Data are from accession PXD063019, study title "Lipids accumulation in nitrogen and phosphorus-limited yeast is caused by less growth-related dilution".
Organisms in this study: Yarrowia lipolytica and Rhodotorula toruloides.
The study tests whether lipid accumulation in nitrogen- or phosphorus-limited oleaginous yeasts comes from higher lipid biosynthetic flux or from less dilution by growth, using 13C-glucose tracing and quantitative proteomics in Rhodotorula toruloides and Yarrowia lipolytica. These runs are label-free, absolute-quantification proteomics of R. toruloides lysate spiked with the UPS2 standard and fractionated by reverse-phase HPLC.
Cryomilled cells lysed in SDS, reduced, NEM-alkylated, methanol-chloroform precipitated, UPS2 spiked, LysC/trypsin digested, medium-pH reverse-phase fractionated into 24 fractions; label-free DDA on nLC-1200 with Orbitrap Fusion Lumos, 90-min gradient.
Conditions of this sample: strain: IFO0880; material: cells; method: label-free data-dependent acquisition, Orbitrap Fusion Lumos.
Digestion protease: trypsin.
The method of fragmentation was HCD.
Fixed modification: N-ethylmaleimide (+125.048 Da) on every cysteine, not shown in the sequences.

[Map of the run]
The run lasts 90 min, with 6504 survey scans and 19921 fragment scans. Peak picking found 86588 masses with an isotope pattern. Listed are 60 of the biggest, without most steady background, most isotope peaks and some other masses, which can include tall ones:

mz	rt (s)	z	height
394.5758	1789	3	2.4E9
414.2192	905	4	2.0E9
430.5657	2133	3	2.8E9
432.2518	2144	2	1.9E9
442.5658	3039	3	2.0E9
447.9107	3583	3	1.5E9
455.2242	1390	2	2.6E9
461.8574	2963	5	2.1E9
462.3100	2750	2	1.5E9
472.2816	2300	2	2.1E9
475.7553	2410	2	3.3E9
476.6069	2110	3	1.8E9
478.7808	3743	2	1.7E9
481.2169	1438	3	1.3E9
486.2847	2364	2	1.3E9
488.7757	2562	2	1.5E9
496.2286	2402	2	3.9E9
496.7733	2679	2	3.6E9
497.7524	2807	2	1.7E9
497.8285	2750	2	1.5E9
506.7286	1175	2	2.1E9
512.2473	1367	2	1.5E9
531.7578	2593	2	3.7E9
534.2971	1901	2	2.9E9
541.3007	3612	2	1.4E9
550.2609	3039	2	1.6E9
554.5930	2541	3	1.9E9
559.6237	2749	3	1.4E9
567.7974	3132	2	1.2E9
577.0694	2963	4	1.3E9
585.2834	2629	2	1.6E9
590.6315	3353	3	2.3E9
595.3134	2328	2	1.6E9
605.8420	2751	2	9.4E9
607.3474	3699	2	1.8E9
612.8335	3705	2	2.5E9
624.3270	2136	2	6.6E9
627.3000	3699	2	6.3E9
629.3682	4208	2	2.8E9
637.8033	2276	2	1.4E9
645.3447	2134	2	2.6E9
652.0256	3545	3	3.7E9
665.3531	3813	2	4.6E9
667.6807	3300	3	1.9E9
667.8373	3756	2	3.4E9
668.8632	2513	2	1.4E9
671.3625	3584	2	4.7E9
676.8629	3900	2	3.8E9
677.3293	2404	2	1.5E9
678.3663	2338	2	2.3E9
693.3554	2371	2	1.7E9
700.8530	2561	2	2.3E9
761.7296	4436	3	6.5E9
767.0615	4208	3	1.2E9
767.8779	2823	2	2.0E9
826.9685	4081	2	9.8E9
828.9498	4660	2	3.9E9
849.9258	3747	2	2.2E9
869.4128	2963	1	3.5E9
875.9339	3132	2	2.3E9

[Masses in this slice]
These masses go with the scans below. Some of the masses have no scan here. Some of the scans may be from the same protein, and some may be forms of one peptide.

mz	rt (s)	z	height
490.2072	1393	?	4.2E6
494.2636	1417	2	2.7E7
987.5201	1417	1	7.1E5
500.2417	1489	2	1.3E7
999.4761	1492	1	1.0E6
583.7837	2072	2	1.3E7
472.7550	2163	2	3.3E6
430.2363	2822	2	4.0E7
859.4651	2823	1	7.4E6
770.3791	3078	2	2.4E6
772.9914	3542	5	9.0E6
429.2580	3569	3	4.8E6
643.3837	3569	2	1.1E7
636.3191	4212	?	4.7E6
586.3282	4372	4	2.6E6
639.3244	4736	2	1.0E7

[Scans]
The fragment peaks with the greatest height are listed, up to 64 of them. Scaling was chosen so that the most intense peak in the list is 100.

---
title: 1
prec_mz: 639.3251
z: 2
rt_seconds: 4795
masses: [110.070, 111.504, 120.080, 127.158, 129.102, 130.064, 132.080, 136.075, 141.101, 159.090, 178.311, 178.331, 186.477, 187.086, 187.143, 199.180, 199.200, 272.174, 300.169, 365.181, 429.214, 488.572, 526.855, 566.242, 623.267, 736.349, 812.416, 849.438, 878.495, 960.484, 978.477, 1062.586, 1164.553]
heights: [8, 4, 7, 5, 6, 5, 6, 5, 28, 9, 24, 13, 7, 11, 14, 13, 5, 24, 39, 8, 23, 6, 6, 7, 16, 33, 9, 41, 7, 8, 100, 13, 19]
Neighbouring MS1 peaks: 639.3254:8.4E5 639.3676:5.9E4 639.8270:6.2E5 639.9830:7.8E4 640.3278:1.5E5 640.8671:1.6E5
Match: LWEIIEESMK (prob. 99%)
Source protein: TBP-associated factor 6 (RHTO0S_07e08306g, A0A061B0U2)
Ion assignments: 129.102 -> y1-18 | 159.090 -> immonium W | 272.174 -> a2 | 300.169 -> b2 | 365.181 -> y3 | 429.214 -> b3 | 623.267 -> y5 | 736.349 -> y6 | 849.438 -> y7 | 978.477 -> y8 | 1164.553 -> y9

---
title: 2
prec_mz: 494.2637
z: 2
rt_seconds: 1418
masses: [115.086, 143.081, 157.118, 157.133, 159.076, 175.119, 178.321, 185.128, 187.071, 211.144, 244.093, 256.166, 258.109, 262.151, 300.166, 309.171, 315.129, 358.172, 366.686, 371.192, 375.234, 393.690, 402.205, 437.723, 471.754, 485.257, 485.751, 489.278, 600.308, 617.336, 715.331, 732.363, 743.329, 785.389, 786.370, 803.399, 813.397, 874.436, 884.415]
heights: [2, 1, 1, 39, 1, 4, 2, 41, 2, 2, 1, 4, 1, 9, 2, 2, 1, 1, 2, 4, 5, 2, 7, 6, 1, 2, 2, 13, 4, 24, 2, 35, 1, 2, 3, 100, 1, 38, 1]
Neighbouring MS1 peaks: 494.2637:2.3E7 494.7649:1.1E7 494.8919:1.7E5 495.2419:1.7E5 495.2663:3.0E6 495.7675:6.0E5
Match: LAADQNLSR (prob. 99%)
Source protein: Sulfate permease (Rt10032_c02g0652, A0A511K9G8)
Ion assignments: 115.086 -> AA-28 internal | 143.081 -> AA internal | 157.133 -> a2 | 159.076 -> AD-28 internal | 175.119 -> y1 | 185.128 -> b2 | 187.071 -> AD internal | 244.093 -> DQ internal | 256.166 -> b3 | 258.109 -> AAD internal | 262.151 -> y2 | 300.166 -> y5-18(2+) | 309.171 -> y5(2+) | 315.129 -> ADQ internal | 358.172 -> y6-17(2+) | 366.686 -> y6(2+) | 371.192 -> b4 | 375.234 -> y3 | 393.690 -> y7-17(2+) | 402.205 -> y7(2+) | 437.723 -> y8(2+) | 485.257 -> precursor-18(2+) | 485.751 -> precursor-17(2+) | 489.278 -> y4 | 600.308 -> y5-17 | 617.336 -> y5 | 715.331 -> y6-17 | 732.363 -> y6 | 785.389 -> y7-18 | 786.370 -> y7-17 | 803.399 -> y7 | 874.436 -> y8

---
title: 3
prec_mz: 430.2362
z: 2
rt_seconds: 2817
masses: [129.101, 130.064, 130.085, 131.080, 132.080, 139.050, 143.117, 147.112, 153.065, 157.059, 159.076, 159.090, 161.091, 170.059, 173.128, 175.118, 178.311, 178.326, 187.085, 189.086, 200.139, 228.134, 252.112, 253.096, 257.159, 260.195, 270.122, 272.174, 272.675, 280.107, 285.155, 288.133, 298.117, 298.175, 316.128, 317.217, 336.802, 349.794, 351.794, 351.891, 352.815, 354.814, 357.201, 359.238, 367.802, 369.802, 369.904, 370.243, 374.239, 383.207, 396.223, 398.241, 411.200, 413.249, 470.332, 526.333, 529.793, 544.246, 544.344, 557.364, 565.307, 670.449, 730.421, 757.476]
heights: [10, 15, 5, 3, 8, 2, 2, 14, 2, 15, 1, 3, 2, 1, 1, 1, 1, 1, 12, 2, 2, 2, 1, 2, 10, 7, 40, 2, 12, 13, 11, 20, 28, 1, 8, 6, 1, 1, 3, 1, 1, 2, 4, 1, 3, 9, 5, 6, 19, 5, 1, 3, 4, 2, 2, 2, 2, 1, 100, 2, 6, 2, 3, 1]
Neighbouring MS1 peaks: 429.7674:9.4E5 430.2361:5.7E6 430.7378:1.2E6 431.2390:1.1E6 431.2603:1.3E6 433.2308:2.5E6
Match: EWIGGGLK (prob. 99%)
Source protein: TBP-associated factor 6 (RHTO0S_07e08306g, A0A061B0U2)
Ion assignments: 129.101 -> y1-18 | 130.085 -> y1-17 | 147.112 -> y1 | 159.090 -> immonium W | 228.134 -> IGG internal | 260.195 -> y2 | 272.675 -> y6(2+) | 285.155 -> IGGG internal | 288.133 -> a2 | 298.117 -> b2-18 | 316.128 -> b2 | 317.217 -> y3 | 357.201 -> y7-17(2+) | 374.239 -> y4 | 411.200 -> b3-18 | 544.344 -> y6 | 730.421 -> y7

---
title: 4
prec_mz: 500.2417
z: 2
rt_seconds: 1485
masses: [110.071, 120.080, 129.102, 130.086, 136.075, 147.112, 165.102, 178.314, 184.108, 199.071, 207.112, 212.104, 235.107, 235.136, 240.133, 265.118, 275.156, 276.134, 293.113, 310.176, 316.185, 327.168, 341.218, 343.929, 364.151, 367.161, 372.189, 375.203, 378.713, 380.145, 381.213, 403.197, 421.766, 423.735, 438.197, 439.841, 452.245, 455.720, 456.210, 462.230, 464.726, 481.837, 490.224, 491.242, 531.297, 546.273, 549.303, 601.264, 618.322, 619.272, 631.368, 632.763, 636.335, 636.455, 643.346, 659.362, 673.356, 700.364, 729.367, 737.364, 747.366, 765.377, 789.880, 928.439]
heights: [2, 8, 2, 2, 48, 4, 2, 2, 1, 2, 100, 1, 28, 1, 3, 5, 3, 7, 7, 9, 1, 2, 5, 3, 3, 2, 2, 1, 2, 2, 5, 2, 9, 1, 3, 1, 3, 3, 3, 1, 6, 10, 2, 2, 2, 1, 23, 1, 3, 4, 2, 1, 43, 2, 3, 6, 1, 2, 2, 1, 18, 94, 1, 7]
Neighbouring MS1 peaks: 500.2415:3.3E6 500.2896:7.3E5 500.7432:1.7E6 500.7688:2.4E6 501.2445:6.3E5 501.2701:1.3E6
Match: AYESPAAYK (prob. 99%)
Source protein: TNase-like domain-containing protein (AAT19DRAFT_10621, A0A2S9ZZB8)
Ion assignments: 129.102 -> y1-18 | 130.086 -> y1-17 | 136.075 -> immonium Y | 147.112 -> y1 | 207.112 -> a2 | 235.107 -> b2 | 240.133 -> PAA internal | 265.118 -> YE-28 internal | 275.156 -> y5(2+) | 293.113 -> YE internal | 310.176 -> y2 | 327.168 -> SPAA internal | 364.151 -> b3 | 380.145 -> YES internal | 381.213 -> y3 | 403.197 -> PAAY internal | 452.245 -> y4 | 455.720 -> y8-18(2+) | 456.210 -> y8-17(2+) | 464.726 -> y8(2+) | 491.242 -> precursor-18(2+) | 549.303 -> y5 | 601.264 -> b6-18 | 618.322 -> y6-18 | 619.272 -> b6 | 636.335 -> y6 | 747.366 -> y7-18 | 765.377 -> y7 | 928.439 -> y8

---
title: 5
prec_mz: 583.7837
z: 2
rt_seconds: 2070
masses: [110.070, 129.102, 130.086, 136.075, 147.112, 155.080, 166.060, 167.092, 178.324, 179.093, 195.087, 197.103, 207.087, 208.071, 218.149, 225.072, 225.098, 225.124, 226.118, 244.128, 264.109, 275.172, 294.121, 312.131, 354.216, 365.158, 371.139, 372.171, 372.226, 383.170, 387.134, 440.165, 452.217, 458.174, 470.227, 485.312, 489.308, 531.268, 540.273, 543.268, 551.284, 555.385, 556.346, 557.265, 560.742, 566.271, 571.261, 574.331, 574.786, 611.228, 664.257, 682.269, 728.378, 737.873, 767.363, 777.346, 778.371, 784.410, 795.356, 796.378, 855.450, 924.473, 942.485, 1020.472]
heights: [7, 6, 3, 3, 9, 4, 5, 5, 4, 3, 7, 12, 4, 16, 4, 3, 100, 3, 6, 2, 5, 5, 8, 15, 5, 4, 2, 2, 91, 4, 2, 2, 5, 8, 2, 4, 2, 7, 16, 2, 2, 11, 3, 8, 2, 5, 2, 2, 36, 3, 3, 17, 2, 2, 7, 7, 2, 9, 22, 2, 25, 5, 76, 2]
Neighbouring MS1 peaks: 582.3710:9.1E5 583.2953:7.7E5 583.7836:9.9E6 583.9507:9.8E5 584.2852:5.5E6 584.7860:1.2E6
Match: SHSACAIPGAK (prob. 99%)
Source protein: RHTO0S03e02014g1_1 (RHTO0S_03e02014g, A0A061AKD7)
Ion assignments: 110.070 -> immonium H | 129.102 -> y1-18 | 130.086 -> y1-17 | 147.112 -> y1 | 197.103 -> a2 | 207.087 -> b2-18 | 218.149 -> y2 | 225.098 -> b2 | 226.118 -> PGA internal | 275.172 -> y3 | 294.121 -> b3-18 | 312.131 -> b3 | 354.216 -> y4-18 | 365.158 -> b4-18 | 371.139 -> ACA internal | 372.226 -> y4 | 383.170 -> b4 | 387.134 -> SAC internal | 458.174 -> SACA internal | 485.312 -> y5 | 531.268 -> y10-18(2+) | 540.273 -> y10(2+) | 556.346 -> y6 | 574.786 -> precursor-18(2+) | 611.228 -> b5 | 664.257 -> b6-18 | 682.269 -> b6 | 767.363 -> y7-17 | 777.346 -> b7-18 | 784.410 -> y7 | 795.356 -> b7 | 855.450 -> y8 | 924.473 -> y9-18 | 942.485 -> y9 | 1020.472 -> b10

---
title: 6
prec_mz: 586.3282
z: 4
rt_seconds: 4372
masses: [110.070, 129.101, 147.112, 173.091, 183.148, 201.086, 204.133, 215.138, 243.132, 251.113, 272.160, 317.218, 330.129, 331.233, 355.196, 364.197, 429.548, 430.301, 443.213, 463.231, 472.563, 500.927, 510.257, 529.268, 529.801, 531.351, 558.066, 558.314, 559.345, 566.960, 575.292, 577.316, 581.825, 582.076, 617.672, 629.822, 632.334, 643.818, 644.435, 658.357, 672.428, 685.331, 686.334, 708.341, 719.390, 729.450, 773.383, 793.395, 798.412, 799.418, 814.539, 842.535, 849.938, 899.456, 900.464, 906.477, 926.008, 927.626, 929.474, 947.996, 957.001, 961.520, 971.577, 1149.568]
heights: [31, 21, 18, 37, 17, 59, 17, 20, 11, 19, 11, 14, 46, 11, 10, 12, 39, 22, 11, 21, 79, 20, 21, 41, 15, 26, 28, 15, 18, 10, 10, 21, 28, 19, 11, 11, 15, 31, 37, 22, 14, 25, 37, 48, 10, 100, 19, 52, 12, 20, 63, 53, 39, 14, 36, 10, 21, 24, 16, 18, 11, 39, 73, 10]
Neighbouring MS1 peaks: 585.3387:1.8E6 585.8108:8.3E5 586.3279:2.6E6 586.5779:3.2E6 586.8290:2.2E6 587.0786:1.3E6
Match: (+42.01)-AHIKPEMQTAHEIGILTVALK (prob. 99%)
Source protein: Costars-domain containing protein (FGENESH: predicted gene_11.24, A0A0K3CLT4)
Ion assignments: 110.070 -> immonium H | 129.101 -> y1-18 | 147.112 -> y1 | 173.091 -> TA internal | 215.138 -> LT internal | 243.132 -> EI internal | 251.113 -> b2 | 272.160 -> TVA internal | 331.233 -> y3 | 355.196 -> KPE internal | 364.197 -> b3 | 429.548 -> b11(3+) | 430.301 -> y4 | 472.563 -> b12(3+) | 510.257 -> b13(3+) | 529.268 -> b14(3+) | 531.351 -> y5 | 558.066 -> y20(4+) | 558.314 -> y20(4+) M+1 | 566.960 -> b15(3+) | 575.292 -> b10(2+) | 581.825 -> precursor-18(4+) | 582.076 -> precursor-17(4+) | 617.672 -> y17(3+) | 643.818 -> b11(2+) | 644.435 -> y6 | 708.341 -> b12(2+) | 793.395 -> b14(2+) | 814.539 -> y8 | 849.938 -> b15(2+) | 906.477 -> b16(2+) | 926.008 -> y17(2+) | 927.626 -> y9 | 947.996 -> b17-18(2+) | 957.001 -> b17(2+) | 1149.568 -> b10

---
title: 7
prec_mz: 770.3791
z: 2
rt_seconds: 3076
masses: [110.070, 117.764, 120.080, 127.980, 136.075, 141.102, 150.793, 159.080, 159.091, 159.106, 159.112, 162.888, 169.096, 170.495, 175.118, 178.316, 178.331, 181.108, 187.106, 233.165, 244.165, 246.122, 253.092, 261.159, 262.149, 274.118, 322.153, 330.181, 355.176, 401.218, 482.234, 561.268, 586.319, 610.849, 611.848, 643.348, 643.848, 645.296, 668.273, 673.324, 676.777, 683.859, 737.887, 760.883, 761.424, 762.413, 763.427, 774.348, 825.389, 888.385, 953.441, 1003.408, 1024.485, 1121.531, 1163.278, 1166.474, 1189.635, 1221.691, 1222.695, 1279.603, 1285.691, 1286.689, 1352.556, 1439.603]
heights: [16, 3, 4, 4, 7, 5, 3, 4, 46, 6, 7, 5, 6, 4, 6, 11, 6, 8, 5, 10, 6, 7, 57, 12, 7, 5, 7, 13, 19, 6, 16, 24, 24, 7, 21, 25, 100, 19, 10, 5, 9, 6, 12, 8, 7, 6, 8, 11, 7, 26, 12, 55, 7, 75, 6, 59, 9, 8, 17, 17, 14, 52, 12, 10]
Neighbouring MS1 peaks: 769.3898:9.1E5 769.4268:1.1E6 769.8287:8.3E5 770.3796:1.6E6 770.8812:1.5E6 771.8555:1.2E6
Match: IFSAPAGAASSFGSGGR (prob. 90%)
Source protein: Sterol 3-beta-glucosyltransferase (FGENESH: predicted gene_5.64, A0A0K3CCL0)
Ion assignments: 120.080 -> immonium F | 175.118 -> y1 | 233.165 -> a2 | 261.159 -> b2 | 330.181 -> b3-18 | 401.218 -> b4-18 | 561.268 -> y13(2+) | 825.389 -> y9 | 953.441 -> y11 | 1024.485 -> y12 | 1121.531 -> y13 | 1279.603 -> y15

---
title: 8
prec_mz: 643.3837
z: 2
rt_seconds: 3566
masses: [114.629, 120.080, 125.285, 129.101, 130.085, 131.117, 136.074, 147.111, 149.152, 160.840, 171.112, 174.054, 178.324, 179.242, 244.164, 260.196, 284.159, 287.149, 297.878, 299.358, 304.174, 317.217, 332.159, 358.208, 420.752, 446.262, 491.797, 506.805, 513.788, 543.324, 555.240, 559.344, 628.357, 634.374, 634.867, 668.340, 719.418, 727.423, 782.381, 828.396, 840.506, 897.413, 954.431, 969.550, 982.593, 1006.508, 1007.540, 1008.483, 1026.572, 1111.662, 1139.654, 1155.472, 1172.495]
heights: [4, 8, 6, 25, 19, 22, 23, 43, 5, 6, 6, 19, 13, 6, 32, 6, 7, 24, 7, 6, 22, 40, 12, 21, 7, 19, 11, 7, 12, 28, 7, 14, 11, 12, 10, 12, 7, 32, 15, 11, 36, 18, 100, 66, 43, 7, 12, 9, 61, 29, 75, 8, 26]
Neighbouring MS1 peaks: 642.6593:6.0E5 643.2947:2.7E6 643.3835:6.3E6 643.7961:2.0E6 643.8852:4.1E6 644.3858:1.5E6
Match: FRPNIVIEGLK (prob. 99%)
Source protein: MOSC N-terminal beta barrel domain-domain containing protein (AAT19DRAFT_10347, A0A2T0A0G5)
Ion assignments: 120.080 -> immonium F | 129.101 -> y1-18 | 130.085 -> y1-17 | 147.111 -> y1 | 171.112 -> GL internal | 260.196 -> y2 | 287.149 -> b2-17 | 304.174 -> b2 | 317.217 -> y3 | 420.752 -> b7(2+) | 446.262 -> y4 | 491.797 -> y9(2+) | 513.788 -> b9(2+) | 559.344 -> y5 | 628.357 -> b5 | 634.374 -> precursor-18(2+) | 634.867 -> precursor-17(2+) | 727.423 -> b6 | 840.506 -> b7 | 969.550 -> b8 | 982.593 -> y9 | 1026.572 -> b9 | 1111.662 -> a10 | 1139.654 -> b10

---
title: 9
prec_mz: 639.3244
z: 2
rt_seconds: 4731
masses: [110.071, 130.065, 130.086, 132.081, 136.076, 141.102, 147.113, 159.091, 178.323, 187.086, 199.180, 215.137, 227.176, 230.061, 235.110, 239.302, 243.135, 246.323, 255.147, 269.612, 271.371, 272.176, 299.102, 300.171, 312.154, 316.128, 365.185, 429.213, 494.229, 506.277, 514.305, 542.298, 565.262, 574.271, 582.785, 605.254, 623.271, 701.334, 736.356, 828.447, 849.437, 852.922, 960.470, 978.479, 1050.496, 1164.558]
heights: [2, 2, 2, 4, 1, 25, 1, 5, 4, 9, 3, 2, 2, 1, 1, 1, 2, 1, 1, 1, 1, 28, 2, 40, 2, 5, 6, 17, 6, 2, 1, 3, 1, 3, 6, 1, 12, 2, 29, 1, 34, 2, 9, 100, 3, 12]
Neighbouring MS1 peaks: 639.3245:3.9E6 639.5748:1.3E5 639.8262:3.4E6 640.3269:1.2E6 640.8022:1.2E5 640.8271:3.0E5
Same precursor as scan 1. Recurring here: scan 1's b2, b3, y3, y5, y6, y7, y8 and y9.
Match: LWEIIEESMK (prob. 99%)
Source protein: TBP-associated factor 6 (RHTO0S_07e08306g, A0A061B0U2)
Ion assignments: 130.086 -> y1-17 | 147.113 -> y1 | 159.091 -> immonium W | 199.180 -> II-28 internal | 215.137 -> EI-28 internal | 227.176 -> II internal | 243.135 -> EI internal | 272.176 -> a2 | 300.171 -> b2 | 316.128 -> WE internal | 365.185 -> y3 | 429.213 -> b3 | 494.229 -> y4 | 514.305 -> a4 | 542.298 -> b4 | 574.271 -> y9-17(2+) | 582.785 -> y9(2+) | 623.271 -> y5 | 736.356 -> y6 | 849.437 -> y7 | 960.470 -> y8-18 | 978.479 -> y8 | 1164.558 -> y9

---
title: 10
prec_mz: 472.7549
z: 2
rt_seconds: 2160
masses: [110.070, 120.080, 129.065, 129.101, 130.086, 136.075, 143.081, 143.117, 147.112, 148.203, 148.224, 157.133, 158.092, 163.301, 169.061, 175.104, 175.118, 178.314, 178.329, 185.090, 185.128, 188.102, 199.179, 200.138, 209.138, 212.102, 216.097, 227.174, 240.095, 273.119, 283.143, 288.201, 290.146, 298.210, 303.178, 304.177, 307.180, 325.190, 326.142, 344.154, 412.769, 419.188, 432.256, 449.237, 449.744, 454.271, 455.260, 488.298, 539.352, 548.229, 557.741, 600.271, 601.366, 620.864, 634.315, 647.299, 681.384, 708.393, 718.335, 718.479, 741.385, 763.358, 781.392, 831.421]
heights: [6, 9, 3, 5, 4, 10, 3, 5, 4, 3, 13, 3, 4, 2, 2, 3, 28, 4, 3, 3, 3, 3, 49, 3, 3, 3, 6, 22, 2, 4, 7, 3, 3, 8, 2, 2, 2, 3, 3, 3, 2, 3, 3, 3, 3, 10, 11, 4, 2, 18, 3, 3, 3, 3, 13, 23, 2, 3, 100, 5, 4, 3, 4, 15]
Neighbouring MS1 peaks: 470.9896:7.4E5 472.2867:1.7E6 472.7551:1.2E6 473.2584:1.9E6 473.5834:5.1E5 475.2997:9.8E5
Match: LLAVEEDR (prob. 99%)
Source protein: BY PROTMAP: gi|647401328|emb|CDR47500.1| RHTO0S14e04324g1_1 [Rhodosporidium toruloides] (FGENESH: predicted gene_2.675, A0A0K3CAS6)
Ion assignments: 157.133 -> LA-28 internal | 158.092 -> y1-17 | 175.118 -> y1 | 185.128 -> LA internal | 199.179 -> a2 | 227.174 -> b2 | 273.119 -> y2-17 | 290.146 -> y2 | 298.210 -> b3 | 419.188 -> y3 | 548.229 -> y4 | 647.299 -> y5 | 718.335 -> y6 | 831.421 -> y7

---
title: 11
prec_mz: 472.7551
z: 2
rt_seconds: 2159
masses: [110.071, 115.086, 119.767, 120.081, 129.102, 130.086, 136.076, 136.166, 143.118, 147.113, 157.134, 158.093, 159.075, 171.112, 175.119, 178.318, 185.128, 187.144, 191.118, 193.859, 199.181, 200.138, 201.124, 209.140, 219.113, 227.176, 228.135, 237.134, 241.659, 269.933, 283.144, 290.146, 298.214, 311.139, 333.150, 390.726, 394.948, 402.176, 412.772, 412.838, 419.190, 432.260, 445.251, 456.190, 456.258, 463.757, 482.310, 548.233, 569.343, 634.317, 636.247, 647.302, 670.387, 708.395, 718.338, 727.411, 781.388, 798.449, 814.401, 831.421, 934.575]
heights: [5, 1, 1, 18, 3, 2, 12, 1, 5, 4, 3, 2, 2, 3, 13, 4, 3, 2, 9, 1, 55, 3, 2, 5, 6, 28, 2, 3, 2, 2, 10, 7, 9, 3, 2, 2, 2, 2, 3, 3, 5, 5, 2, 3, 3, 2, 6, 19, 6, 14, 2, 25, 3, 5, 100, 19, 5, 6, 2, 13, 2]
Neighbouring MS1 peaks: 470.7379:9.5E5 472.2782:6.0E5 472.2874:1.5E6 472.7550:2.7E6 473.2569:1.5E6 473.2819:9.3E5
Same precursor as scan 10 and at about the same time. The peaks in common include that scan's b3, y1, y2, y3, y4, y5, y6 and y7.
Match: LLAVEEDR (prob. 99%)
Source protein: BY PROTMAP: gi|647401328|emb|CDR47500.1| RHTO0S14e04324g1_1 [Rhodosporidium toruloides] (FGENESH: predicted gene_2.675, A0A0K3CAS6)
Ion assignments: 143.118 -> AV-28 internal | 157.134 -> LA-28 internal | 158.093 -> y1-17 | 171.112 -> AV internal | 175.119 -> y1 | 185.128 -> LA internal | 199.181 -> a2 | 227.176 -> b2 | 290.146 -> y2 | 298.214 -> b3 | 419.190 -> y3 | 463.757 -> precursor-18(2+) | 548.233 -> y4 | 647.302 -> y5 | 718.338 -> y6 | 814.401 -> y7-17 | 831.421 -> y7

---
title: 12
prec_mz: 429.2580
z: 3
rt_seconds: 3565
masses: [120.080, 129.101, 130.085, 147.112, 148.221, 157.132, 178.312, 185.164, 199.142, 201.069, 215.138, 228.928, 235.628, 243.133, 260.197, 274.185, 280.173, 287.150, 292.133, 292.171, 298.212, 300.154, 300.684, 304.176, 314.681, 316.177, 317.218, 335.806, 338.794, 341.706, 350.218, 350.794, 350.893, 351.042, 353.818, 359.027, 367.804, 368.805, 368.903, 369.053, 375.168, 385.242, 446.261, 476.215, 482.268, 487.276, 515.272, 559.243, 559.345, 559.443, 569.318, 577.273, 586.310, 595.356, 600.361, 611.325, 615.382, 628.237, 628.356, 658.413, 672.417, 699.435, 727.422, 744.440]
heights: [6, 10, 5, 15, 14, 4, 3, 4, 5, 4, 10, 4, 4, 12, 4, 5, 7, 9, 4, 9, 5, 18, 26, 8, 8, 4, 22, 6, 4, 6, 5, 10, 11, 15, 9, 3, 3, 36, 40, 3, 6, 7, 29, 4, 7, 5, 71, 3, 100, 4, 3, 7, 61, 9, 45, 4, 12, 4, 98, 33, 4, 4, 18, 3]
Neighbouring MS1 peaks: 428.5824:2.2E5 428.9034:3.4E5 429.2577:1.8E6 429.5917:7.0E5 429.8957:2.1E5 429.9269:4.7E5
The same neutral mass as scan 8, at another charge and at about the same time. Shared peaks include that scan's b2, b5, b6, y1, y2, y3, y4 and y5.
Match: FRPNIVIEGLK (prob. 99%)
Source protein: MOSC N-terminal beta barrel domain-domain containing protein (AAT19DRAFT_10347, A0A2T0A0G5)
Ion assignments: 120.080 -> immonium F | 129.101 -> y1-18 | 130.085 -> y1-17 | 147.112 -> y1 | 215.138 -> IE-28 internal | 243.133 -> IE internal | 260.197 -> y2 | 280.173 -> y5(2+) | 287.150 -> b2-17 | 300.154 -> IEG internal | 304.176 -> b2 | 314.681 -> b5(2+) | 317.218 -> y3 | 446.261 -> y4 | 487.276 -> a4 | 515.272 -> b4 | 559.345 -> y5 | 600.361 -> a5 | 611.325 -> b5-17 | 628.356 -> b5 | 658.413 -> y6 | 727.422 -> b6

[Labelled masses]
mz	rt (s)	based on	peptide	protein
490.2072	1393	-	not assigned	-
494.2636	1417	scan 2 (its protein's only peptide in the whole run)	LAADQNLSR	Sulfate permease (A0A511K9G8) (rests on one peptide)
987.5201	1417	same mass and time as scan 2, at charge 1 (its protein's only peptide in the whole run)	LAADQNLSR	Sulfate permease (A0A511K9G8) (rests on one peptide)
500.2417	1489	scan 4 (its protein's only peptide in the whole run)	AYESPAAYK	TNase-like domain-containing protein (A0A2S9ZZB8) (rests on one peptide)
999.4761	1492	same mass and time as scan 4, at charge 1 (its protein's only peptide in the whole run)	AYESPAAYK	TNase-like domain-containing protein (A0A2S9ZZB8) (rests on one peptide)
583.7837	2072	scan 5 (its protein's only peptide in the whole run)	SHSACAIPGAK	RHTO0S03e02014g1_1 (A0A061AKD7) (rests on one peptide)
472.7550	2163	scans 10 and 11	LLAVEEDR	BY PROTMAP: gi|647401328|emb|CDR47500.1| RHTO0S14e04324g1_1 [Rhodosporidium toruloides] (A0A0K3CAS6)
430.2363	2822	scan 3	EWIGGGLK	TBP-associated factor 6 (A0A061B0U2)
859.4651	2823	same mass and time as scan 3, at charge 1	EWIGGGLK	TBP-associated factor 6 (A0A061B0U2)
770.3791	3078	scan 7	IFSAPAGAASSFGSGGR	Sterol 3-beta-glucosyltransferase (A0A0K3CCL0)
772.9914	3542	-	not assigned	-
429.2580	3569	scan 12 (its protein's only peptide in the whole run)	FRPNIVIEGLK	MOSC N-terminal beta barrel domain-domain containing protein (A0A2T0A0G5) (rests on one peptide)
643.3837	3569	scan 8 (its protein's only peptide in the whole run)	FRPNIVIEGLK	MOSC N-terminal beta barrel domain-domain containing protein (A0A2T0A0G5) (rests on one peptide)
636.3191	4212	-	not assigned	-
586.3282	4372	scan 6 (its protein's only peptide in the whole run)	(+42.01)-AHIKPEMQTAHEIGILTVALK	Costars-domain containing protein (A0A0K3CLT4) (rests on one peptide)
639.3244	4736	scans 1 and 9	LWEIIEESMK	TBP-associated factor 6 (A0A061B0U2)

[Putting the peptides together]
- Scans 1, 3 and 9: 2 peptides of TBP-associated factor 6 (RHTO0S_07e08306g, A0A061B0U2). These scans cover residues 45-54 and 383-390 of its 509 residues.